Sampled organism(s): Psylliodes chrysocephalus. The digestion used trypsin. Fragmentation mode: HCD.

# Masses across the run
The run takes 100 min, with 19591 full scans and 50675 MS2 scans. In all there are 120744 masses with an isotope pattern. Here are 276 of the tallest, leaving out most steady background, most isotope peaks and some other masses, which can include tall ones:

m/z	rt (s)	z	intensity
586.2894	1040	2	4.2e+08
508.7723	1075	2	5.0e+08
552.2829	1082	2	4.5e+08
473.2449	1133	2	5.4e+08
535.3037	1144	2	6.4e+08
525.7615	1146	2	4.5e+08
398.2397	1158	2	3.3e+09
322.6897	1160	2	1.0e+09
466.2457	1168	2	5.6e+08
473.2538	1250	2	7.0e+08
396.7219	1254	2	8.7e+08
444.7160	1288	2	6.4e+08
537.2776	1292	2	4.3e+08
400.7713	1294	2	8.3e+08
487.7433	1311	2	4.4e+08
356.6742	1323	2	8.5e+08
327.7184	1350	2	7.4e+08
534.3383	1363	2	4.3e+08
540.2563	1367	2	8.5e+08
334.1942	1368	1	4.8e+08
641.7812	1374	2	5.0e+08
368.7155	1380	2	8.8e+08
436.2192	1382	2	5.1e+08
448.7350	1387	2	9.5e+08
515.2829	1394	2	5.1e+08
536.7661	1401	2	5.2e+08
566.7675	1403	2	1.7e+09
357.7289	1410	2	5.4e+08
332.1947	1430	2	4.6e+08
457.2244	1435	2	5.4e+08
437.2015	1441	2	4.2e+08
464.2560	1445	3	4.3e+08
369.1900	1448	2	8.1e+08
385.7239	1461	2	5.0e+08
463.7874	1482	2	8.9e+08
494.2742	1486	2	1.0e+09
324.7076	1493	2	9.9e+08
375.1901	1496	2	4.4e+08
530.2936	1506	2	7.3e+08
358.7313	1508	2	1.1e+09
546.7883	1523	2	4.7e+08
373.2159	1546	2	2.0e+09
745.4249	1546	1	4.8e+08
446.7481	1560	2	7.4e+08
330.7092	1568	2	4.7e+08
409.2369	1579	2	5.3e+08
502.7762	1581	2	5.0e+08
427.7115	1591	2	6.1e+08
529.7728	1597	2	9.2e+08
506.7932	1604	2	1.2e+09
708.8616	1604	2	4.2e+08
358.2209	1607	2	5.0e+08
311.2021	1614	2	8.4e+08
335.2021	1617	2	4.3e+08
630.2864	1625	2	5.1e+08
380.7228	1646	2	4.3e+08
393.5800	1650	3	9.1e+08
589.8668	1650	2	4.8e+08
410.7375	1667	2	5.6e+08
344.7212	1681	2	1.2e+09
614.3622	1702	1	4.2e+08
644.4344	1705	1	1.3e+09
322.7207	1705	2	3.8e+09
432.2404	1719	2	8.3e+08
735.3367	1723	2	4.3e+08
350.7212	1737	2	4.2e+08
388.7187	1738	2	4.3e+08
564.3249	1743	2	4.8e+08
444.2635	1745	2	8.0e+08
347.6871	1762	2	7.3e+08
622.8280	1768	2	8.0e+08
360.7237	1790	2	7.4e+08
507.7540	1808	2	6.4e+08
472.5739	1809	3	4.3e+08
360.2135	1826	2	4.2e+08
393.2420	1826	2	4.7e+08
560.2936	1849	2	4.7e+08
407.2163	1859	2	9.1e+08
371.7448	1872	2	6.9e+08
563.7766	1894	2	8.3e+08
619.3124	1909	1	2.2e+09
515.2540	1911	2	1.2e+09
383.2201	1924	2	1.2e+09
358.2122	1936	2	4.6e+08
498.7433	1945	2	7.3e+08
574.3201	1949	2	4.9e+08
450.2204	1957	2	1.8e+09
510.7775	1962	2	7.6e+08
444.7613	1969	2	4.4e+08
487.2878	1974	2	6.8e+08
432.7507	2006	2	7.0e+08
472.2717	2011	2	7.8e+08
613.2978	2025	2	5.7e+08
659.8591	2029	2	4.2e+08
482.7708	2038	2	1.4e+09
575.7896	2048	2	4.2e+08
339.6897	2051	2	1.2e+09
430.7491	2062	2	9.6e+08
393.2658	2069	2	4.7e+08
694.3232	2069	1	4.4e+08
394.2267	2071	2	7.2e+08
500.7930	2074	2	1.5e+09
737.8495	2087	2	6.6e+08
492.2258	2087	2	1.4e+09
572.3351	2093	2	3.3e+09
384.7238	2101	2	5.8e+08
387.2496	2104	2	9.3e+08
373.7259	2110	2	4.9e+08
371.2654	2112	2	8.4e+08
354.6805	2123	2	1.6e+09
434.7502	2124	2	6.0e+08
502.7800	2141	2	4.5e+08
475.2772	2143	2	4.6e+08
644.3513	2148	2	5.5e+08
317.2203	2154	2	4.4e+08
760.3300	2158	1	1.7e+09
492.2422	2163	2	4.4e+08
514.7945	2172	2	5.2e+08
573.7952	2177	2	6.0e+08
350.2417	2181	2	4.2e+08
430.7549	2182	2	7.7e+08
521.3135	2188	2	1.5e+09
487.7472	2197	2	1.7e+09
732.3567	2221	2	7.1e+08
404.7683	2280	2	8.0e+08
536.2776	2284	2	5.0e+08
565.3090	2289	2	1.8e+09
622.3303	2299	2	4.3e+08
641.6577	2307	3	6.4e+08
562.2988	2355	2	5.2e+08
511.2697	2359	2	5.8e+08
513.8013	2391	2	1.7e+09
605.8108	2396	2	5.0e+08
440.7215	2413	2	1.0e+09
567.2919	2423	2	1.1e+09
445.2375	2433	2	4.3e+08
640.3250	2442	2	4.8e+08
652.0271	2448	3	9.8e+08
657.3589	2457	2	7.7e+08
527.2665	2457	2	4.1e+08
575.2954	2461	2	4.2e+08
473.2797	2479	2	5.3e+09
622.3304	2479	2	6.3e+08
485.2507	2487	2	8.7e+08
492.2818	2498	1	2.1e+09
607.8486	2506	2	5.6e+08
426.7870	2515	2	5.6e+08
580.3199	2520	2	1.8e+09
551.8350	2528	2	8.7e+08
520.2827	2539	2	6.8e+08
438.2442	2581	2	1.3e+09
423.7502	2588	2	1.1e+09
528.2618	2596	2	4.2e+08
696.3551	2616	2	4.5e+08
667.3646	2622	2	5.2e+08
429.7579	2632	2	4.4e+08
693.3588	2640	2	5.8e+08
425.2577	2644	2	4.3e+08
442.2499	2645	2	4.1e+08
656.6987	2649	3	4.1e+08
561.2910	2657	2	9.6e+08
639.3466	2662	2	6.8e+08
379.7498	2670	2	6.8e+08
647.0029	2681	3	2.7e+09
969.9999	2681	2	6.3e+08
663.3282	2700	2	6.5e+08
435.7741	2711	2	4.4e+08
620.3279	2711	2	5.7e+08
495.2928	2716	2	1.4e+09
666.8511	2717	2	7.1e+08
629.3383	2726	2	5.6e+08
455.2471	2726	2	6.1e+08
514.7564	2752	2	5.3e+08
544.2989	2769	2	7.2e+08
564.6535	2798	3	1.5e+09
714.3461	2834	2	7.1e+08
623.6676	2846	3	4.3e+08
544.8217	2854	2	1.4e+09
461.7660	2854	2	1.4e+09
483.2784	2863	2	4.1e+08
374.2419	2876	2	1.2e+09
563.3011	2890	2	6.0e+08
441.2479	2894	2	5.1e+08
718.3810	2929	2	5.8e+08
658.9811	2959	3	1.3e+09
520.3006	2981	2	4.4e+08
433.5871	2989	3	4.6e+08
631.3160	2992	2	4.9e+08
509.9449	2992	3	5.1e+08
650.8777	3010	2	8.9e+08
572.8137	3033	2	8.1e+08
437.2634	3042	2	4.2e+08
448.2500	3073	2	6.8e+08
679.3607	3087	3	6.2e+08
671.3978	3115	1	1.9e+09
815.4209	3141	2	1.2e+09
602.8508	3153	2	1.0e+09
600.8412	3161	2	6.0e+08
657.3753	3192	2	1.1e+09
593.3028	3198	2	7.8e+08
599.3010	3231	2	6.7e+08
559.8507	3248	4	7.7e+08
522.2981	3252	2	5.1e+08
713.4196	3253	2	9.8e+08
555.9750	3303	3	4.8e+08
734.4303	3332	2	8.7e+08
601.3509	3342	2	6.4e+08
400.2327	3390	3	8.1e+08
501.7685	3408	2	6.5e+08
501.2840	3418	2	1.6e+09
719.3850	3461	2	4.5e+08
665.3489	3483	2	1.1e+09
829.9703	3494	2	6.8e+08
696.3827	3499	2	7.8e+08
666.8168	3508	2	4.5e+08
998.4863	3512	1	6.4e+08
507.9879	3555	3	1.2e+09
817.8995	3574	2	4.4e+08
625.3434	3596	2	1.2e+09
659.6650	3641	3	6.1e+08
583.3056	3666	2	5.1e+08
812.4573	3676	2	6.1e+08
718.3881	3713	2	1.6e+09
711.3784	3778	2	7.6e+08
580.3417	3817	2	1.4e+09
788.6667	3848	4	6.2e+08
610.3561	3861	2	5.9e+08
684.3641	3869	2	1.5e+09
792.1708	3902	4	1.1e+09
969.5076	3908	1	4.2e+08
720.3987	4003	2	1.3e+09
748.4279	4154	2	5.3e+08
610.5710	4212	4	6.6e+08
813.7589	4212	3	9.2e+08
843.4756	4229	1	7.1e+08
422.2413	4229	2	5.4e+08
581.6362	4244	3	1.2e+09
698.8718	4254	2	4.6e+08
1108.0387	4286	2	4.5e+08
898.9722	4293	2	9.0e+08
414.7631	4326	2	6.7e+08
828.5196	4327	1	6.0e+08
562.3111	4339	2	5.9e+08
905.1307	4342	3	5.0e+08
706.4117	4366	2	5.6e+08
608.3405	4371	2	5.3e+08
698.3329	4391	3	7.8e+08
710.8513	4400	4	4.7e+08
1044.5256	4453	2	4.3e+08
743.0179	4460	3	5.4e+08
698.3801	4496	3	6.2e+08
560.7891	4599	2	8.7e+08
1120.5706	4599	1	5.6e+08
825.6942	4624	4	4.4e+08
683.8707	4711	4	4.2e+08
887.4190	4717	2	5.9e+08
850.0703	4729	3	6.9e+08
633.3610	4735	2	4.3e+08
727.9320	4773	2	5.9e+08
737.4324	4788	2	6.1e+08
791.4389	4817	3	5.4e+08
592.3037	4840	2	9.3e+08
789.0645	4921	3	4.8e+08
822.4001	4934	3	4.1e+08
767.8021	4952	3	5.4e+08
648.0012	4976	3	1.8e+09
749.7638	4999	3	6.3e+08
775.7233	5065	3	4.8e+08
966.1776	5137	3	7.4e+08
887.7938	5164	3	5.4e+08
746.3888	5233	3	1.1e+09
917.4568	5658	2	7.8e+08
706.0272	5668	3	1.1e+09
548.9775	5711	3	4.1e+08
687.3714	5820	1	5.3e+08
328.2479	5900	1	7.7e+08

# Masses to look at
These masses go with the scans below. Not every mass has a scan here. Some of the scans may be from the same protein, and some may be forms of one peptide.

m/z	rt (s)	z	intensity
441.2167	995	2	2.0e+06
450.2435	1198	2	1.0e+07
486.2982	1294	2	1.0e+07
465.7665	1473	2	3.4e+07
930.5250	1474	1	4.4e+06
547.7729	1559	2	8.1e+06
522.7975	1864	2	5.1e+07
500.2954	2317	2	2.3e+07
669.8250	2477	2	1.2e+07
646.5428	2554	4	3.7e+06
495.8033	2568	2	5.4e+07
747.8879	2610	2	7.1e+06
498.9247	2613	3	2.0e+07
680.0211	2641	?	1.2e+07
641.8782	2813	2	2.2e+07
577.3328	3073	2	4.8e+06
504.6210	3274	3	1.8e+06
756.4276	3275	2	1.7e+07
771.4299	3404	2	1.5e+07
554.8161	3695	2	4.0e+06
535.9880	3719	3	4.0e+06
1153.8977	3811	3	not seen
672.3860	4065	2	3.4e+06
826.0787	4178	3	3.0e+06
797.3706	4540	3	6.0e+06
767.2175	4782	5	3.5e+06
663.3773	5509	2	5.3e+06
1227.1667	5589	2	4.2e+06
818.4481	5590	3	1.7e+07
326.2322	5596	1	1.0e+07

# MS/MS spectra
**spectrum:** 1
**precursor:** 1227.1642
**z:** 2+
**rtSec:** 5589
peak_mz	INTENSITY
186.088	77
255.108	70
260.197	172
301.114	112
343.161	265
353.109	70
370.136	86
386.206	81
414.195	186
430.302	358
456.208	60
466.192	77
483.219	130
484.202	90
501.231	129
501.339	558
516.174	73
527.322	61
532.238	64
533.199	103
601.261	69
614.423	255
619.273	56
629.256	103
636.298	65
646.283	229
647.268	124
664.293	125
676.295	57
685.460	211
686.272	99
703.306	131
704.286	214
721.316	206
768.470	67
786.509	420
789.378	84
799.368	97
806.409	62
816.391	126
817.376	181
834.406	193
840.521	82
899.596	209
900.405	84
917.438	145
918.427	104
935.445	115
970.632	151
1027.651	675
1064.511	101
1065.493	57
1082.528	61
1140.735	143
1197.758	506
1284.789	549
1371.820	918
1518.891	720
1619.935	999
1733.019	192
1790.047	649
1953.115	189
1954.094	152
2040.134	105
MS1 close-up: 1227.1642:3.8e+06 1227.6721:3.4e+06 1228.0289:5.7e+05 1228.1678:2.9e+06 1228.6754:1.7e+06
Peptide: LDNASYGLTFSSGLGAITAIAGLLK [confident]
Peak labels:
ion	m/z
y17	1619.935
y15	1371.820
y16	1518.891
y11	1027.651
y19	1790.047
y5	501.339
y14	1284.789
y13	1197.758
y8	786.509
y4	430.302
b3	343.161
y6	614.423
b6-H2O	646.283
b7-NH3	704.286
y7	685.460
y9	899.596
b7	721.316
b8	834.406
y18	1733.019
y20	1953.115
b4	414.195
b8-NH3	817.376
y2	260.197
y10	970.632
b9-H2O	917.438
y12	1140.735
b7-H2O	703.306
b5-H2O	483.219
b5	501.231
b8-H2O	816.391
b6	664.293
b6-NH3	647.268
b9	935.445
internal DNA	301.114
y21	2040.134
b9-NH3	918.427
b10-H2O	1064.511
b5-NH3	484.202
a4	386.206
internal NA	186.088
a6	636.298
a8	806.409
b10-NH3	1065.493

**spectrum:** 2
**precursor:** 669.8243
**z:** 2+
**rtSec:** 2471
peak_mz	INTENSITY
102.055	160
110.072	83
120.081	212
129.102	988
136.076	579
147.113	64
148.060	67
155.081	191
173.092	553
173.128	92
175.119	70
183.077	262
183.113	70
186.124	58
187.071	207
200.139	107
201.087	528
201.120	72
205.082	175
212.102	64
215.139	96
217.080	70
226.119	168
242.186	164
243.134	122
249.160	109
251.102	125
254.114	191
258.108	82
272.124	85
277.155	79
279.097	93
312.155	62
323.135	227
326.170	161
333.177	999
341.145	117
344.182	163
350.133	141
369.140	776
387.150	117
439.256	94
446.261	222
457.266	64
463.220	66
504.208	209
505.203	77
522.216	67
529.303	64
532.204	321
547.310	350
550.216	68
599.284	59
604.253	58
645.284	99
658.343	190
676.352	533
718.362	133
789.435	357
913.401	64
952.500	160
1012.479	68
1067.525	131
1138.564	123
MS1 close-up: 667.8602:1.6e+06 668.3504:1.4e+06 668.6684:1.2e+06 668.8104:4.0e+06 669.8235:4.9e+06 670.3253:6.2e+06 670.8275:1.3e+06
Peptide: EAADYLETIKGE [confident]
Peak labels:
ion	m/z
y3	333.177
b4-H2O	369.140
immonium Y	136.076
a2	173.092
y6	676.352
b2	201.087
y7	789.435
y5	547.310
b5-H2O	532.204
b2-H2O	183.077
y4	446.261
y2-H2O	187.071
b3-H2O	254.114
y6-H2O	658.343
y2	205.082
internal IK	242.186
internal LET	344.182
internal LET-H2O	326.170
a1	102.055
y8	952.500
internal ADY	350.133
y9	1067.525
internal DY-CO	251.102
y10	1138.564
internal LE	243.134
b4	387.150
internal YL-CO	249.160
b6-H2O	645.284
internal TI	215.139
internal DY	279.097
b3	272.124
internal AAD	258.108
internal YL	277.155
b5	550.216
a5	522.216
y1	148.060
internal ADYL	463.220
y5-H2O	529.303
internal LETI	457.266
internal KG	186.124

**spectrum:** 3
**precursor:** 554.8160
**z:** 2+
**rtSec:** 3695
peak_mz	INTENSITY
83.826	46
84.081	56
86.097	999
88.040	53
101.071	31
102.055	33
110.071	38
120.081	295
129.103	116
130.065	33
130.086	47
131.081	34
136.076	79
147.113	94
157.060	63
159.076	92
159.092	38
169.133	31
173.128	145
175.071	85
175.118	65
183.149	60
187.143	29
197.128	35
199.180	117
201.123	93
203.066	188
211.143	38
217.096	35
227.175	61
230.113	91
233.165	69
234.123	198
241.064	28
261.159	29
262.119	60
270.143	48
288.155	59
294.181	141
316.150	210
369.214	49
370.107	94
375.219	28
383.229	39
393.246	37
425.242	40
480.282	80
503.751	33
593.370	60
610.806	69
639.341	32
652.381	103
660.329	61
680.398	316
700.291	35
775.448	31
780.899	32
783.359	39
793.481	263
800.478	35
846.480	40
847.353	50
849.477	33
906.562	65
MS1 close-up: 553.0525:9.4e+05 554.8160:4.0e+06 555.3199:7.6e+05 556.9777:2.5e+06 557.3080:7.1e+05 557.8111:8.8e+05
Peptide: SDILSISVFK [confident]
Peak labels:
ion	m/z
immonium L/I	86.097
y6	680.398
immonium F	120.081
y7	793.481
b3	316.150
b2	203.066
internal LS-CO	173.128
y2	294.181
internal IL-CO	199.180
y1-H2O	129.103
y1	147.113
internal LS	201.123
a2	175.071
y4	480.282
y8	906.562
internal IL	227.175
y5	593.370
a3	288.155
immonium K-NH3	84.081
immonium D	88.040
y1-NH3	130.086
y3	393.246

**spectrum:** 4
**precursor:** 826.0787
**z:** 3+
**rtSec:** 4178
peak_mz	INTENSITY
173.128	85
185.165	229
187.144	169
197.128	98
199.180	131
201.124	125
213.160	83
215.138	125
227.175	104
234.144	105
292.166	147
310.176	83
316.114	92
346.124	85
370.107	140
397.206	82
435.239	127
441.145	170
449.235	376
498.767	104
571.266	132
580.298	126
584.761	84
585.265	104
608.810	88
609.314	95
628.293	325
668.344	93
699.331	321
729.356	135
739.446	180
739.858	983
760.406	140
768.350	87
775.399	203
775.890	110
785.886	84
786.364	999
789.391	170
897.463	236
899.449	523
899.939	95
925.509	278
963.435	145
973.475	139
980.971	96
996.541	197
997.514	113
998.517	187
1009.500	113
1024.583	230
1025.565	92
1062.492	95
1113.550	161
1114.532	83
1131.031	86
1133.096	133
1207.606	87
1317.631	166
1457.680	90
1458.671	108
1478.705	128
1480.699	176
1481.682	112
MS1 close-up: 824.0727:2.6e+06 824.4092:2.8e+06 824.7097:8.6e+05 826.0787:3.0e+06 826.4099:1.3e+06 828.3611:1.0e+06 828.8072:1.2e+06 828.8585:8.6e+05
Peptide: (pyro)-QLYKPFHVYGFDVLSAGSSYSK [confident]
Peak labels:
ion	m/z
y8	786.364
b12++	739.858
y9	899.449
b7++	449.235
y6	628.293
y7	699.331
b7	897.463
internal VL-CO	185.165
b8	996.541
y10	998.517
y14	1480.699
b13++	789.391
y13	1317.631
y11	1113.550
internal YK	292.166
b6	760.406
y5	571.266
b12	1478.705
b9++	580.298
internal LS	201.124
y2	234.144
b8++	498.767
a2	197.128
y18++	980.971
b10++ isotope	609.314
b10++	608.810
y8-H2O	768.350
internal LS-CO	173.128
internal VL	213.160
y3	397.206

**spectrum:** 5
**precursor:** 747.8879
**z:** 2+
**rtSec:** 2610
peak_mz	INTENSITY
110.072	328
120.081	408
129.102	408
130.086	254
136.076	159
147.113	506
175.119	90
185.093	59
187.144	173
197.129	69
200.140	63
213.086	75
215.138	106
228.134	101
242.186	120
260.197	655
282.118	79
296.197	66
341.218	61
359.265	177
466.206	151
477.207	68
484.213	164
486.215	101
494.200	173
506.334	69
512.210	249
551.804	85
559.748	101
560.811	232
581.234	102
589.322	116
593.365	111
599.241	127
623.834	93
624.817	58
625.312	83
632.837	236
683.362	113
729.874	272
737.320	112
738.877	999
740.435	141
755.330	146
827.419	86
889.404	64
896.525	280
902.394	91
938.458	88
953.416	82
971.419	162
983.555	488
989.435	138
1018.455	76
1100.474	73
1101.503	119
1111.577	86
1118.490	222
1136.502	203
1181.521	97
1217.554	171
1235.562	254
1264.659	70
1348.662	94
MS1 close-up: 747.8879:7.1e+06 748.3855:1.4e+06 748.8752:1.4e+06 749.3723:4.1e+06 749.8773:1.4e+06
Peptide: ETSGHSGVFSFVLK [fairly confident]
Peak labels:
ion	m/z
precursor-H2O++	738.877
y2	260.197
y1	147.113
y9	983.555
immonium F	120.081
y1-H2O	129.102
immonium H	110.072
y8	896.525
b12	1235.562
y1-NH3	130.086
b5	512.210
y12++	632.837
y10++	560.811
b11-H2O	1118.490
b11	1136.502
y3	359.265
b5-H2O	494.200
b12-H2O	1217.554
a5	484.213
b10-H2O	971.419
b8	755.330
y6	740.435
b10	989.435
b6	599.241
y2-H2O	242.186
y11++	589.322
y13++	683.362
b8-H2O	737.320
y5	593.365
b6-H2O	581.234
b11-H2O++	559.748
b10-H2O++	486.215
b13	1348.662
y12-H2O++	623.834
b9	902.394
y10-H2O++	551.804
internal SGH	282.118
b2-H2O	213.086
y12	1264.659
y4	506.334

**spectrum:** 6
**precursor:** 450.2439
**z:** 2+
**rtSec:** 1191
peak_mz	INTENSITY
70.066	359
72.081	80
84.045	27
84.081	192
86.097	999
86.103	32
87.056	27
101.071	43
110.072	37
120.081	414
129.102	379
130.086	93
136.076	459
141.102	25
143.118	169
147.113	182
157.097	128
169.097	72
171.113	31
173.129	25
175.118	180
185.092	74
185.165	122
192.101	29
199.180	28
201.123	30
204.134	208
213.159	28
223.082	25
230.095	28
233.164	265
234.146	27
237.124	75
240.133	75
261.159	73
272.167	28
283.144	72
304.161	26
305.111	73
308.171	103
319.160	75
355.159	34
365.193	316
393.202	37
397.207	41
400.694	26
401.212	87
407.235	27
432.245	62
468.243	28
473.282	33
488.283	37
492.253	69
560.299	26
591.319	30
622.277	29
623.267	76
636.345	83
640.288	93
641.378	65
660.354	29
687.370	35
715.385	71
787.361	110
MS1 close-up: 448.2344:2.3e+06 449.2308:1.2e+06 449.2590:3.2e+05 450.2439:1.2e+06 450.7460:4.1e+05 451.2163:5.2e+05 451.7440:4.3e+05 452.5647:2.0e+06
Peptide: (pyro)-QKDIIDGK [confident]
Peak labels:
ion	m/z
immonium L/I	86.097
y1-H2O	129.102
y2	204.134
immonium K-NH3	84.081
y1	147.113
y1-NH3	130.086
b2	240.133
y3	319.160
y4	432.245
immonium Q	101.071
b3	355.159
y6	660.354
b4	468.243
a1	84.045

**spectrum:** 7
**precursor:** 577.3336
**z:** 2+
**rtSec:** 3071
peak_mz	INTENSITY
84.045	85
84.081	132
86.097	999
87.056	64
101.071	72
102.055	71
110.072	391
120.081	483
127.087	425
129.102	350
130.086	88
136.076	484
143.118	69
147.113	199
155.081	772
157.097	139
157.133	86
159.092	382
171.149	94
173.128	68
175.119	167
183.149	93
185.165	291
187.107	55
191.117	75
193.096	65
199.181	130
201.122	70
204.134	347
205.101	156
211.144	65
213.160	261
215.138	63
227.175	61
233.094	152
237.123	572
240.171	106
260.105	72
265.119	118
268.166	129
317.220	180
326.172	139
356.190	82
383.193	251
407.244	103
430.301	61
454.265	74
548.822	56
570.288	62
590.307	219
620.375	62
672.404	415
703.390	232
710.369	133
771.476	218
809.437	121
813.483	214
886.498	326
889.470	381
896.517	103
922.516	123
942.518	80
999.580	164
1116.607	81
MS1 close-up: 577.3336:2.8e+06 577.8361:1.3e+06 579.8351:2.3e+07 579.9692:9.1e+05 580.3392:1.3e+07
Peptide: GPLDVGNALIGK [confident]
Peak labels:
ion	m/z
immonium L/I	86.097
b2	155.081
a2	127.087
y7	672.404
y1-H2O	129.102
y2	204.134
y9	886.498
b4	383.193
y8	771.476
y1	147.113
y3	317.220
y10	999.580
internal PLD	326.172
immonium K-NH3	84.081
b3	268.166
a3	240.171
y1-NH3	130.086
internal GNAL	356.190
immonium N	87.056
y4	430.301
y11++	548.822
y2-NH3	187.107

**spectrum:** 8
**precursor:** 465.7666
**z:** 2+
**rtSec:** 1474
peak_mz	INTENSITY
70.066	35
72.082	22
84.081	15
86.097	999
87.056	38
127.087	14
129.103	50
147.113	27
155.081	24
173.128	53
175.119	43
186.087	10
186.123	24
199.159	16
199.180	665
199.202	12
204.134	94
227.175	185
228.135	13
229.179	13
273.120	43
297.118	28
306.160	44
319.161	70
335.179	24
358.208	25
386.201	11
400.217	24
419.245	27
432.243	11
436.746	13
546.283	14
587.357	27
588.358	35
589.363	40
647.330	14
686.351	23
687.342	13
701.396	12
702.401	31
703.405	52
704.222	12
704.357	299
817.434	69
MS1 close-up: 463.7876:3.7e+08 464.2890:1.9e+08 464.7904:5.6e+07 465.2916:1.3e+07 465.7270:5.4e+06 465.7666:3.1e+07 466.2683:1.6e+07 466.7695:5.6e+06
Peptide: ILGTNIDGK [confident]
Peak labels:
ion	m/z
immonium L/I	86.097
a2	199.180
y7	704.357
b2	227.175
y2	204.134
y3	319.161
y8	817.434
y1-H2O	129.103
internal GTN	273.120
immonium N	87.056
y1	147.113
y2-H2O	186.123
y8-H2O++	400.217
y7-H2O	686.351
immonium K-NH3	84.081
y5	546.283
y6	647.330
y7-NH3	687.342
internal NI	228.135
y4	432.243
internal LGTN	386.201

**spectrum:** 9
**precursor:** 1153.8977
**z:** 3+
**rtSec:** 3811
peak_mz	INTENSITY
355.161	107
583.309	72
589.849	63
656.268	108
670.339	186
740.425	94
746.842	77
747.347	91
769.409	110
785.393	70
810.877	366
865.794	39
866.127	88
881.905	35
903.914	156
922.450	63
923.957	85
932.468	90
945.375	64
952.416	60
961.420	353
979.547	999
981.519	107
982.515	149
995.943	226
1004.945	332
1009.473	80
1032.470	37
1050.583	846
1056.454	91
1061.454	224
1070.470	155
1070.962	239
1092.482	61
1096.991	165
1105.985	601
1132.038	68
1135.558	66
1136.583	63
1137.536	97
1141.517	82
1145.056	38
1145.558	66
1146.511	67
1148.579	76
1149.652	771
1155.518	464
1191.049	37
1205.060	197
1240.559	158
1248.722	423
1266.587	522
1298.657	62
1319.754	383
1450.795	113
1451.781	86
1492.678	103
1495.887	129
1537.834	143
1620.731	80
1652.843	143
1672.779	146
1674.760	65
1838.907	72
Peptide: GFATSAIHHSQEPEQWDSMAVVAPLVSSTTFK at M+1 [confident]
Peak labels:
ion	m/z
y9	979.547
y10	1050.583
y11	1149.652
b20++	1105.985
b12	1266.587
b21++	1155.518
y12	1248.722
y13	1319.754
b15++	810.877
b17++	961.420
b18++	1004.945
b18-H2O++	995.943
b19-H2O++	1061.454
b22++	1205.060
y6	670.339
b20-H2O++	1096.991
b23++	1240.559
b16++	903.914
b19++	1070.470
y16	1652.843
y15	1537.834
y14	1450.795
y7	769.409
internal PEQWD	656.268
internal QEP	355.161
b14	1492.678
b11	1137.536
b14++ isotope	747.347
b15	1620.731
b10	1009.473
b14++	746.842
y5	583.309
y17	1838.907
b8	785.393
b21-H2O++	1146.511
b9	922.450
b17-H2O++	952.416

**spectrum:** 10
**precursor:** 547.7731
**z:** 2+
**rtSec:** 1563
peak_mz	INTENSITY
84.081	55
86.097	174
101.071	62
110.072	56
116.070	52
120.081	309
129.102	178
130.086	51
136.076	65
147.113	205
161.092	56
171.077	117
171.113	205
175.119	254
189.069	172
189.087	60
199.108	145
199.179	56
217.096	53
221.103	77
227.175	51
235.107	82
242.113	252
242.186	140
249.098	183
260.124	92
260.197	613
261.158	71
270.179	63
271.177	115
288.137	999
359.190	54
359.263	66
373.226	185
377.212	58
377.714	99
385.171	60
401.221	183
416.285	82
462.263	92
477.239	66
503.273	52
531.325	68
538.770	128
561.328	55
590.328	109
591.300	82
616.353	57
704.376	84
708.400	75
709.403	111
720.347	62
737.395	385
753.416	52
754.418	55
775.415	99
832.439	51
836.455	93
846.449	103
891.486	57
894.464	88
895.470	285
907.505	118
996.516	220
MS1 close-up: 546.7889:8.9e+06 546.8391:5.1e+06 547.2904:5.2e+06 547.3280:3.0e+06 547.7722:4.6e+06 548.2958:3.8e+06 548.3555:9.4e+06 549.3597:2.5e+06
Peptide: (pyro)-QHAGAELMVR [doubtful]
Peak labels:
ion	m/z
y1	175.119
b2	249.098
immonium L/I	86.097
precursor-H2O++	538.770
y8	846.449
y7	775.415
a2	221.103
immonium Q	101.071
immonium H	110.072

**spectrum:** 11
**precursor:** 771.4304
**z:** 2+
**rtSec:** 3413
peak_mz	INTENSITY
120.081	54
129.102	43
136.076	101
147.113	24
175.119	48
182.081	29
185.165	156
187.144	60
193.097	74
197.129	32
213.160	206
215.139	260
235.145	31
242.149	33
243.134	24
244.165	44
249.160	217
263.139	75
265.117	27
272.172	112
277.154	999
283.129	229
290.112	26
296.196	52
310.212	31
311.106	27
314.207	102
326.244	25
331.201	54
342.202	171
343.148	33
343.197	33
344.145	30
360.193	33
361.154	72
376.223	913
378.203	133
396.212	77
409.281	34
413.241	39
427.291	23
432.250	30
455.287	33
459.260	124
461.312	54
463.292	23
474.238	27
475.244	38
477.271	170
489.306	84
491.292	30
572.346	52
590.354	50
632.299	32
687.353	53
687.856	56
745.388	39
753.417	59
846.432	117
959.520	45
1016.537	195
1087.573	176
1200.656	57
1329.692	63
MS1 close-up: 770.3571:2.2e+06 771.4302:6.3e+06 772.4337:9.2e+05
Peptide: IVEIAGLTLQEAER [confident]
Peak labels:
ion	m/z
b2	213.160
y9	1016.537
y10	1087.573
b3	342.202
a2	185.165
y7	846.432
a3	314.207
y12	1329.692
y11	1200.656
y1	175.119
y8	959.520
internal VEIA	413.241
y6	745.388
b4	455.287
internal IAG	242.149
internal TLQ	343.197
y5	632.299
a4	427.291

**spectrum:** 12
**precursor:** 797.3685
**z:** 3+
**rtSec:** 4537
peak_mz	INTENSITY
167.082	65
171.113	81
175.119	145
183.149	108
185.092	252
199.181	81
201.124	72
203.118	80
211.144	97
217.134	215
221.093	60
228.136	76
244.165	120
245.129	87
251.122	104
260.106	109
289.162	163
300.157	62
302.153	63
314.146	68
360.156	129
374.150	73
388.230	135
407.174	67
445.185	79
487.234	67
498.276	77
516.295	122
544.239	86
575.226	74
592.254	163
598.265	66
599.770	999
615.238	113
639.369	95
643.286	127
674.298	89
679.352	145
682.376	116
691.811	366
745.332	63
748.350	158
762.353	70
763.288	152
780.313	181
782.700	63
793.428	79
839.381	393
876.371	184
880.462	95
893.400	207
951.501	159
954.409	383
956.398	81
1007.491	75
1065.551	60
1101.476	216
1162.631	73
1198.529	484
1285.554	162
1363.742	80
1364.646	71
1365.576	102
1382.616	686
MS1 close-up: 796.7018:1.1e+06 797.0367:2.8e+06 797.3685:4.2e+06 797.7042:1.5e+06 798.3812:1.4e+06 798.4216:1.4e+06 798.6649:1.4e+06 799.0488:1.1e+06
Peptide: FMQNAMGIIPSPFDC(cam)YQVNR at M+2 [confident]
Peak labels:
ion	m/z
y9++	599.770
y11	1382.616
y9	1198.529
y6	839.381
y7	954.409
y11++	691.811
internal PS	185.092
y8	1101.476
internal PF-CO	217.134
b8	893.400
b8-NH3	876.371
b7	780.313
b5	592.254
y2	289.162
y10	1285.554
y12++	748.350
b7-NH3	763.288
y5	679.352
y1	175.119
y3	388.230
internal PFD	360.156
y10++	643.286
internal MQ	260.106
internal IP-CO	183.149
a2	251.122
y11-NH3	1365.576
internal IP	211.144
internal PF	245.129
internal PSPFD	544.239
internal GI	171.113
internal MQNA	445.185
y4-H2O	498.276
internal QV	228.136
b5-NH3	575.226
internal MQN	374.150
internal QNA	314.146
b3	407.174
internal PS-H2O	167.082
internal MGI	302.153

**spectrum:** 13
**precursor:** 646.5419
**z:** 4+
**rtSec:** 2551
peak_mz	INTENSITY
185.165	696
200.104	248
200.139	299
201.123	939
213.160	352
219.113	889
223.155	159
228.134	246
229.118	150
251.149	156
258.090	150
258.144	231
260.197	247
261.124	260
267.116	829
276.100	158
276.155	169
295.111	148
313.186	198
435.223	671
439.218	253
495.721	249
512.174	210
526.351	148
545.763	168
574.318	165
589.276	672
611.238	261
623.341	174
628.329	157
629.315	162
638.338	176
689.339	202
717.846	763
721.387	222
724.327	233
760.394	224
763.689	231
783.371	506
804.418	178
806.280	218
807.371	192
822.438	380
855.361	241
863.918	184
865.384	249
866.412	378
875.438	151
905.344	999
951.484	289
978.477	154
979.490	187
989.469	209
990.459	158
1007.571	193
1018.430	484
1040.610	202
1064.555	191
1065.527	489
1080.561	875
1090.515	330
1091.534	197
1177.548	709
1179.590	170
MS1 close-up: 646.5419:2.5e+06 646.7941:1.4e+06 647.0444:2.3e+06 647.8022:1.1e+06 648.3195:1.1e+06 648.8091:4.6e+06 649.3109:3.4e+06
Peptide: YMN(deam)GHSDVIMGSISTNDHALYEK [fairly confident]
Peak labels:
ion	m/z
b8	905.344
a2	267.116
y13++	717.846
y10	1177.548
y10++	589.276
y14++	783.371
b9	1018.430
y9	1090.515
y3	439.218
y2-H2O	258.144
y21+++	763.689
y6	760.394
b7	806.280
y8	989.469
y12++	689.339
y22+++	807.371
y5	623.341
y2	276.155
y9++	545.763
y18++	990.459
internal MGS	276.100
y7	875.438
internal MGS-H2O	258.090
b2	295.111

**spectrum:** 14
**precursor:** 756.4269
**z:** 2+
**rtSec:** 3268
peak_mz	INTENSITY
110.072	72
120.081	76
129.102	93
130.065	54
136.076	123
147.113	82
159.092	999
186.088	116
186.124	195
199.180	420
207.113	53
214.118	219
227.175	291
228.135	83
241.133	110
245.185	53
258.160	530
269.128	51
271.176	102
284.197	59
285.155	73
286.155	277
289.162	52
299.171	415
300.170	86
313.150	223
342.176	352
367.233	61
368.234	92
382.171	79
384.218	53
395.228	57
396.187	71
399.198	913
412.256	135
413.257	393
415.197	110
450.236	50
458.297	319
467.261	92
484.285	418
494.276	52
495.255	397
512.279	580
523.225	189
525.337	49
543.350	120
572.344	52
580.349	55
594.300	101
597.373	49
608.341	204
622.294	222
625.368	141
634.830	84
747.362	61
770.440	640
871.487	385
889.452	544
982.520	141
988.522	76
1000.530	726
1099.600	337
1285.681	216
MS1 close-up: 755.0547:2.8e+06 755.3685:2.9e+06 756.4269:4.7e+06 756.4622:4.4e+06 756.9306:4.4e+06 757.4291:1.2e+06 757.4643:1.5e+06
Peptide: LIWVETPTNPTLK [confident]
Peak labels:
ion	m/z
immonium W	159.092
y9	1000.530
y7	770.440
a2	199.180
b3	413.257
y8	871.487
y10	1099.600
y4	458.297
b2	227.175
internal PTN	313.150
y11	1285.681
y9-H2O	982.520
internal WVE	415.197
y1-H2O	129.102
y11-NH3++	634.830
y1	147.113
y5	572.344

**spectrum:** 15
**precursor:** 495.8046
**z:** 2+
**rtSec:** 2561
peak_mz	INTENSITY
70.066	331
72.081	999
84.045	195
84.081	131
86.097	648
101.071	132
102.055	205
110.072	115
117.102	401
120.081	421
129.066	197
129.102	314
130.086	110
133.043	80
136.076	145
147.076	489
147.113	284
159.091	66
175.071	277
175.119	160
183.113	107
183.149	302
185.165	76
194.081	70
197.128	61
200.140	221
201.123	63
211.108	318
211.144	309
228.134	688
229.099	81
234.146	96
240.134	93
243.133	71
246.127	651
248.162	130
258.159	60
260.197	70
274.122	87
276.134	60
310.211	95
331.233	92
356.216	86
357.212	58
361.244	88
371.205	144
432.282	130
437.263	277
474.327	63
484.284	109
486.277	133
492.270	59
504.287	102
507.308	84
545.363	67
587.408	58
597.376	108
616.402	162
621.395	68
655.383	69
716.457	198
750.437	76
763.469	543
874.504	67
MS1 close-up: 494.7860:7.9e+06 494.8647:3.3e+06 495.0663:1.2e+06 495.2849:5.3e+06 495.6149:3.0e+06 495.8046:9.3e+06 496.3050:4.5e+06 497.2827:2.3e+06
Peptide: VQFALTAIK [confident]
Peak labels:
ion	m/z
immonium V	72.081
b2	228.134
immonium L/I	86.097
y7	763.469
immonium F	120.081
b2-NH3	211.108
y1-H2O	129.102
y1	147.113
y8-H2O++	437.263
a2	200.140
immonium Q-NH3	84.045
y6	616.402
immonium Q	101.071
immonium K-NH3	84.081
y4	432.282
y1-NH3	130.086
y3	331.233
y2	260.197
y5	545.363
y8-NH3	874.504
internal QF	276.134
internal ALTA	357.212

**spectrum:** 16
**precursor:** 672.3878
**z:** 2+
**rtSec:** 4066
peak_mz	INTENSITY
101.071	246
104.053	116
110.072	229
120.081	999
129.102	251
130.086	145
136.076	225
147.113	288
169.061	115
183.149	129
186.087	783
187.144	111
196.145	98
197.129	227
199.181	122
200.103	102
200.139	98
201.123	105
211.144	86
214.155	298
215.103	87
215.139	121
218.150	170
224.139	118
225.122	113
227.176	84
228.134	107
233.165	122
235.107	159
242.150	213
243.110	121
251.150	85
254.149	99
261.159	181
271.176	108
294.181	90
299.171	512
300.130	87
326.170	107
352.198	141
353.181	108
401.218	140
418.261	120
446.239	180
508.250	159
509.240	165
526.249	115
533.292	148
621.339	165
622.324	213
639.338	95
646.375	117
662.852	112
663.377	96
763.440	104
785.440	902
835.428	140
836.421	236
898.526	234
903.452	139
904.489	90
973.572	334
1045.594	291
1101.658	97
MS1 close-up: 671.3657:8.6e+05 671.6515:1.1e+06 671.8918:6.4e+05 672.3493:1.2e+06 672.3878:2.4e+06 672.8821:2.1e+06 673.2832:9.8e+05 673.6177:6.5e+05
Peptide: QIQPILENLFK at M+1 [fairly confident]
Peak labels:
ion	m/z
immonium F	120.081
y8	973.572
a2	214.155
y1	147.113
y1-H2O	129.102
a1	101.071
b2	242.150
y1-NH3	130.086
b3-H2O	352.198
b2-H2O	224.139
b2-NH3	225.122
b3-NH3	353.181
y6	763.440
precursor-NH3++	663.377
y2	294.181

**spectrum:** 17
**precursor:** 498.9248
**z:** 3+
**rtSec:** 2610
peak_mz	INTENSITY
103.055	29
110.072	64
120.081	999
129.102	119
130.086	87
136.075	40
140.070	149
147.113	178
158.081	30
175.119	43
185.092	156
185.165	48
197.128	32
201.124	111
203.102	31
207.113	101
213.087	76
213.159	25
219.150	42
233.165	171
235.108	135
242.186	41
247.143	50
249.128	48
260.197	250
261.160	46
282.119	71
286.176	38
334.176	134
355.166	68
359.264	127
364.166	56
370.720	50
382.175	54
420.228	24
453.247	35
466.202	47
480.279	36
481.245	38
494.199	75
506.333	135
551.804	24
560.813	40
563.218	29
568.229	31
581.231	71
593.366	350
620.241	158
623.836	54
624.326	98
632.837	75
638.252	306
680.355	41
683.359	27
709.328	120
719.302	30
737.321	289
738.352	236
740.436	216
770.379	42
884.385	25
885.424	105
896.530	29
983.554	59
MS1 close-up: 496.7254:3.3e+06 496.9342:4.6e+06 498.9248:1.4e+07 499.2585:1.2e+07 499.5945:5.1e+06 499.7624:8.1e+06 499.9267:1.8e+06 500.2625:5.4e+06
The same neutral mass as scan 5, in a different charge state and at about the same time. The peaks in common include scan 5's y4, y5, y6, y8, y9, y10++, y12++ and y13++.
Peptide: ETSGHSGVFSFVLK [confident]
Peak labels:
ion	m/z
immonium F	120.081
y5	593.366
b7-H2O	638.252
b8-H2O	737.321
y2	260.197
y6	740.436
y1	147.113
y4	506.333
internal FS	235.108
internal VFS	334.176
y3	359.264
y1-H2O	129.102
internal FS-CO	207.113
y12-NH3++	624.326
y1-NH3	130.086
b2-H2O	213.087
b5-H2O	494.199
y12++	632.837
internal SGH	282.119
b6-H2O	581.231
immonium H	110.072
y9	983.554
internal FSF-H2O	364.166
y12-H2O++	623.836
internal FSF	382.175
internal VF	247.143
y6++	370.720
internal VL-CO	185.165
internal VF-CO	219.150
y2-H2O	242.186
y10++	560.813
internal VFSF	481.245
a2	203.102
y8	896.530
y13++	683.359
internal VL	213.159
b9-H2O	884.385
y10-H2O++	551.804

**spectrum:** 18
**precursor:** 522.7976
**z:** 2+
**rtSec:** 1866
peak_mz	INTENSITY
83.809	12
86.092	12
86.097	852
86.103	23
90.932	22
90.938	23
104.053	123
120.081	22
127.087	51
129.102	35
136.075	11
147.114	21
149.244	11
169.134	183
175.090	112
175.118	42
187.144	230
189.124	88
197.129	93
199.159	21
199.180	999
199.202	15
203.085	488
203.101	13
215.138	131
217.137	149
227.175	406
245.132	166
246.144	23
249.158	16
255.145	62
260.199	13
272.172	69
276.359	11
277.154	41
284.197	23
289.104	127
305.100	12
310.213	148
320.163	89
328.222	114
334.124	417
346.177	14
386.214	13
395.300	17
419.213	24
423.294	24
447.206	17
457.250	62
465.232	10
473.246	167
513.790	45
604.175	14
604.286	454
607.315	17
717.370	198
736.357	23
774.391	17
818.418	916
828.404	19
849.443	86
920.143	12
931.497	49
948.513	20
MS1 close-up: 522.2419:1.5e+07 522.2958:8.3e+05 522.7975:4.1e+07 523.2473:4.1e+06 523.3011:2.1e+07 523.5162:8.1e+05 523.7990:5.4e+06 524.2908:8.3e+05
Peptide: IITIMSNPR [confident]
Peak labels:
ion	m/z
a2	199.180
y7	818.418
immonium L/I	86.097
y5	604.286
b2	227.175
internal IT-CO	187.144
y6	717.370
y4	473.246
internal IM	245.132
internal IM-CO	217.137
b3-H2O	310.213
internal IT	215.138
immonium M	104.053
b3	328.222
internal IT-H2O	197.129
y2	272.172
y2-NH3	255.145
y8-H2O++	457.250
y8	931.497
precursor-H2O++	513.790
y1	175.118
b4-H2O	423.294
internal TIM	346.177
y3	386.214

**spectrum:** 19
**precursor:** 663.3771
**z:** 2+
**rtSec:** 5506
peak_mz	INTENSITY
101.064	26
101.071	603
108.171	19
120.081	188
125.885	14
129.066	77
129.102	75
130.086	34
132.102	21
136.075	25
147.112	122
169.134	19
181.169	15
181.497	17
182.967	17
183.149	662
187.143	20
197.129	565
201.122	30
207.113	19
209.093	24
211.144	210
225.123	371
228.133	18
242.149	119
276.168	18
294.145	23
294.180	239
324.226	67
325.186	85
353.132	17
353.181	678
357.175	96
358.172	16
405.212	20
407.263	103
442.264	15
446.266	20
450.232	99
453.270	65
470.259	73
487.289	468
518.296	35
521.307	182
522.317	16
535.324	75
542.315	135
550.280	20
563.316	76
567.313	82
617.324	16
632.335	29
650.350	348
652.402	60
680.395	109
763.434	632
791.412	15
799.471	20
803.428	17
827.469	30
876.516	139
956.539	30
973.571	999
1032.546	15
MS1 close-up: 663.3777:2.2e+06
Peptide: (pyro)-QIQPILENLFK [confident]
Peak labels:
ion	m/z
y8	973.571
b3	353.181
internal PI-CO	183.149
y6	763.434
immonium Q	101.071
a2	197.129
y8++	487.289
b2	225.123
y5	650.350
y2	294.180
internal PI	211.144
immonium F	120.081
y4	521.307
y7	876.516
y9-H2O++	542.315
y1	147.112
internal IQ	242.149
internal PILENL	680.395
y3	407.263
b4	450.232
internal LEN	357.175
a3	325.186
internal PILEN	567.313
b5	563.316
a5	535.324
y1-H2O	129.102
internal ILEN	470.259
internal PIL	324.226
internal PILE	453.270
y1-NH3	130.086
y8-NH3	956.539
y5-H2O	632.335
b2-H2O	207.113
internal NL	228.133
y2-H2O	276.168

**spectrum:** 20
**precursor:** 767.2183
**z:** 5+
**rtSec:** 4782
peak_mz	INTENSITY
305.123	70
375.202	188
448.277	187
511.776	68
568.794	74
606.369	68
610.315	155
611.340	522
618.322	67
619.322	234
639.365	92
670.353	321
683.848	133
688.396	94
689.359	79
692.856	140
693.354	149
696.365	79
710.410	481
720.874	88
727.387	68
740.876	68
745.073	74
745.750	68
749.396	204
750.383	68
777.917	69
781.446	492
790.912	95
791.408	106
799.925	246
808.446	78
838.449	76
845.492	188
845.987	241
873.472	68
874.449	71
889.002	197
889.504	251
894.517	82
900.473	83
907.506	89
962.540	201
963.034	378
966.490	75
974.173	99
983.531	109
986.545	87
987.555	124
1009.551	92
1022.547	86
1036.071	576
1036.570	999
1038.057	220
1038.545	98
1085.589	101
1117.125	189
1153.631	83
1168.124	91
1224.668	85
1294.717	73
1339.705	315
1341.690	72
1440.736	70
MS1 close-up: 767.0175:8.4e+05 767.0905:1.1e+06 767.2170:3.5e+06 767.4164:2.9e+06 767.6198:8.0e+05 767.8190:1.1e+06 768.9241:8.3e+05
Peptide: KHNIIMAVDNTFLTPYLQRPLDLGADLAVYSLTK at M+1 [fairly confident]; or KHNIIMAVDNTFLTPYLQ(deam)RPLDLGADLAVYSLTK [doubtful]
Peak labels (top candidate):
ion	m/z
y5	611.340
y7	781.446
y6	710.410
y24-NH3++	1339.705
b8-H2O	889.504
b14++	799.925
b11++	619.322
b13++	749.396
y20++	1117.125
y4	448.277
b11-H2O++	610.315
b12++ isotope	693.354
b12++	692.856
b12-H2O++	683.848
b7-NH3	791.408
b14-H2O++	790.912
y9	1009.551
b20-H2O++	1168.124
b8	907.506
b9	1022.547
b21-H2O++	1224.668
y8	894.517
b7	808.446
b10++	568.794
y20+++	745.073
b9++	511.776
b5	606.369
b13-NH3++	740.876

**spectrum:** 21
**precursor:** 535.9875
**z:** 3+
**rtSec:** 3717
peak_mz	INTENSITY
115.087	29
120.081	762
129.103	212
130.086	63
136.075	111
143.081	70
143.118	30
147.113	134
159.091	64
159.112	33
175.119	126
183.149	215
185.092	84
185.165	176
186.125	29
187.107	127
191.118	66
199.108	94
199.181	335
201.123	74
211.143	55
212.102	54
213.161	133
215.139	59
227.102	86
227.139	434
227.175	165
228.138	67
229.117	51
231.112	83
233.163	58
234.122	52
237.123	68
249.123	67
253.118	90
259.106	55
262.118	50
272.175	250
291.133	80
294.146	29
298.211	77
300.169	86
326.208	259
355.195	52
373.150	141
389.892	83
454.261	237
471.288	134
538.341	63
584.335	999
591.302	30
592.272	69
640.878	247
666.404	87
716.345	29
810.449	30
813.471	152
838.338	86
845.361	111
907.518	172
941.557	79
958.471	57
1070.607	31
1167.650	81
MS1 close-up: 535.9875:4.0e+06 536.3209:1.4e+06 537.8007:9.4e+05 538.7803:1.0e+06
Peptide: (ac)-ALVIPEKFQHILR [confident]
Peak labels:
ion	m/z
y9++	584.335
immonium F	120.081
b2	227.139
internal IL-CO	199.181
b3	326.208
y10++	640.878
internal IP-CO	183.149
internal LV-CO	185.165
internal IL	227.175
y6	813.471
y7++	471.288
internal LV	213.161
y1	175.119
internal PE-CO	199.108
y5	666.404
internal PE	227.102
y7	941.557
a3	298.211
y4	538.341
internal IP	211.143
internal PEK	355.195
y8	1070.607

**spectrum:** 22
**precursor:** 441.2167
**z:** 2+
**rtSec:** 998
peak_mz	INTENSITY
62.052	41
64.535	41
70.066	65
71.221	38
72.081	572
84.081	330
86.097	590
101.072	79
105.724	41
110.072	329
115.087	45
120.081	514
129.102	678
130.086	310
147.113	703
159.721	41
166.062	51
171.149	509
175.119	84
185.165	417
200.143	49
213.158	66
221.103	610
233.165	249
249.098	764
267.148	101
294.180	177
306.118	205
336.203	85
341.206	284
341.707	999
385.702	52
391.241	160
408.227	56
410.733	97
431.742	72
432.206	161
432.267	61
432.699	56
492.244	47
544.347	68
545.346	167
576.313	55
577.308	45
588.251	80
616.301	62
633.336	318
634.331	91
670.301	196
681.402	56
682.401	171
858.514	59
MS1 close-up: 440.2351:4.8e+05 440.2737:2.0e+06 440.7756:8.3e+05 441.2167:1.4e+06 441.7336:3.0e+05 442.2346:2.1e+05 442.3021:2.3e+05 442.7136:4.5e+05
Peptide: (pyro)-QHGPANFK [confident]
Peak labels:
ion	m/z
b2	249.098
y1	147.113
y1-H2O	129.102
a2	221.103
immonium F	120.081
immonium K-NH3	84.081
immonium H	110.072
y6	633.336
y1-NH3	130.086
b3	306.118
y2	294.180
precursor-H2O++	432.206
b6	588.251
immonium Q	101.072
immonium P	70.066
y6-NH3	616.301
precursor-NH3++	432.699
y3	408.227
y5	576.313
y7++	385.702

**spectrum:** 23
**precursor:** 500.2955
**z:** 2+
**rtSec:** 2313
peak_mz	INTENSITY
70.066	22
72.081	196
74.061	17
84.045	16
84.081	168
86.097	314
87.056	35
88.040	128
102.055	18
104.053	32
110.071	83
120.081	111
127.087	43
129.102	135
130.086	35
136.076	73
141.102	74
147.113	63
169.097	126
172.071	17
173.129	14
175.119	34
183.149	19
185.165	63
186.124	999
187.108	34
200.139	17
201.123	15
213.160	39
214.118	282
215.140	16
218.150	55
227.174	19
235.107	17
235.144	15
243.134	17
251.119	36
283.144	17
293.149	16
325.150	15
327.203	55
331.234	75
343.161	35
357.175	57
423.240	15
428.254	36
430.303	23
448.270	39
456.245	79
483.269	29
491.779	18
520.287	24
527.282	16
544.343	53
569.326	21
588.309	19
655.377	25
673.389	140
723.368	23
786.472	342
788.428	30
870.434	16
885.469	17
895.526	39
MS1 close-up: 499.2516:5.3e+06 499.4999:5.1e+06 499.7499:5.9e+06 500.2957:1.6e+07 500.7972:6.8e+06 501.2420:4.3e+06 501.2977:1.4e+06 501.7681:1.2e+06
Peptide: NVLENVLAK [confident]
Peak labels:
ion	m/z
a2	186.124
y7	786.472
immonium L/I	86.097
b2	214.118
immonium V	72.081
immonium K-NH3	84.081
y6	673.389
y1-H2O	129.102
b4	456.245
y3	331.234
internal VL-CO	185.165
y1	147.113
internal LEN	357.175
b3	327.203
y2	218.150
y5	544.343
internal VL	213.160
a4	428.254
y1-NH3	130.086
internal ENV	343.161
a1	87.056
y6-H2O	655.377
y4	430.303
immonium E	102.055
precursor-NH3++	491.779
y2-H2O	200.139
internal LE	243.134
internal LE-CO	215.140
immonium E-H2O	84.045
internal ENV-H2O	325.150
y2-NH3	201.123

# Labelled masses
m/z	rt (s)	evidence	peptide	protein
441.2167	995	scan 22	(pyro)-QHGPANFK	cystathionine gamma-lyase (A0A9P0CIG1)
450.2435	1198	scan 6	(pyro)-QKDIIDGK	Small ribosomal subunit protein uS13 (A0A9P0CGF3)
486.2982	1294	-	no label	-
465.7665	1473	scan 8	ILGTNIDGK	Small ribosomal subunit protein uS13 (A0A9P0CGF3)
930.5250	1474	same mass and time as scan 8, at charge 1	ILGTNIDGK	Small ribosomal subunit protein uS13 (A0A9P0CGF3)
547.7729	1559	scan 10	(pyro)-QHAGAELMVR (only a guess)	Protein unc-45 homolog B (A0A9P0G9S0), if the peptide is right
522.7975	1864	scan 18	IITIMSNPR	Small ribosomal subunit protein uS13 (A0A9P0CGF3)
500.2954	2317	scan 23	NVLENVLAK	cystathionine gamma-lyase (A0A9P0CIG1)
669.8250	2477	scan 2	EAADYLETIKGE	NADH dehydrogenase [ubiquinone] 1 beta subcomplex subunit 5, mitochondrial (A0A9P0D599)
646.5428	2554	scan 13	YMN(deam)GHSDVIMGSISTNDHALYEK	cystathionine gamma-lyase (A0A9P0CIG1)
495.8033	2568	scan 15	VQFALTAIK	Small ribosomal subunit protein uS13 (A0A9P0CGF3)
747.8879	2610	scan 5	ETSGHSGVFSFVLK	cystathionine gamma-lyase (A0A9P0CIG1)
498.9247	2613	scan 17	ETSGHSGVFSFVLK	cystathionine gamma-lyase (A0A9P0CIG1)
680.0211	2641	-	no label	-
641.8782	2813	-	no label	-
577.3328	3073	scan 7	GPLDVGNALIGK	Protein unc-45 homolog B (A0A9P0G9S0)
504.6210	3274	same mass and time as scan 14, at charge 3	LIWVETPTNPTLK	cystathionine gamma-lyase (A0A9P0CIG1)
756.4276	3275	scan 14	LIWVETPTNPTLK	cystathionine gamma-lyase (A0A9P0CIG1)
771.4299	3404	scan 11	IVEIAGLTLQEAER	Protein unc-45 homolog B (A0A9P0G9S0)
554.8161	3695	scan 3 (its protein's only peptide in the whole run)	SDILSISVFK	Angio-associated migratory cell protein (A0A9P0D415) (rests on one peptide)
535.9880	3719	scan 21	(ac)-ALVIPEKFQHILR	Small ribosomal subunit protein uS13 (A0A9P0CGF3)
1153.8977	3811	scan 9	GFATSAIHHSQEPEQWDSMAVVAPLVSSTTFK at M+1	cystathionine gamma-lyase (A0A9P0CIG1)
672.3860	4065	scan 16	QIQPILENLFK at M+1	Protein unc-45 homolog B (A0A9P0G9S0)
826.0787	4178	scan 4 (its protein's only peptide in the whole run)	(pyro)-QLYKPFHVYGFDVLSAGSSYSK	Transmembrane protein 177 (A0A9P0D7U0) (rests on one peptide)
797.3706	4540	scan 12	FMQNAMGIIPSPFDC(cam)YQVNR at M+2	cystathionine gamma-lyase (A0A9P0CIG1)
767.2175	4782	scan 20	KHNIIMAVDNTFLTPYLQRPLDLGADLAVYSLTK at M+1	cystathionine gamma-lyase (A0A9P0CIG1)
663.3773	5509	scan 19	(pyro)-QIQPILENLFK	Protein unc-45 homolog B (A0A9P0G9S0)
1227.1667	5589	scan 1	LDNASYGLTFSSGLGAITAIAGLLK	cystathionine gamma-lyase (A0A9P0CIG1)
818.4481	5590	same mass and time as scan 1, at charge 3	LDNASYGLTFSSGLGAITAIAGLLK	cystathionine gamma-lyase (A0A9P0CIG1)
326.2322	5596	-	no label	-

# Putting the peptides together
- Scans 1, 5, 9, 12, 13, 14, 17, 20, 22 and 23: 9 peptides of cystathionine gamma-lyase (PSYICH_LOCUS1397, A0A9P0CIG1). These scans cover residues 21-60, 73-106, 157-169, 182-238, 241-260 and 309-322 of its 401 residues.
- Scans 6, 8, 15, 18 and 21: 5 peptides of Small ribosomal subunit protein uS13 (PSYICH_LOCUS554, A0A9P0CGF3). These scans cover residues 2-23, 26-34, 67-75 and 87-94 of its 152 residues.
- Scans 7, 11, 16 and 19: 3 peptides of Protein unc-45 homolog B (PSYICH_LOCUS8269, A0A9P0G9S0). These scans cover residues 116-126, 411-422 and 904-917 of its 930 residues. Scan 10 may belong here too.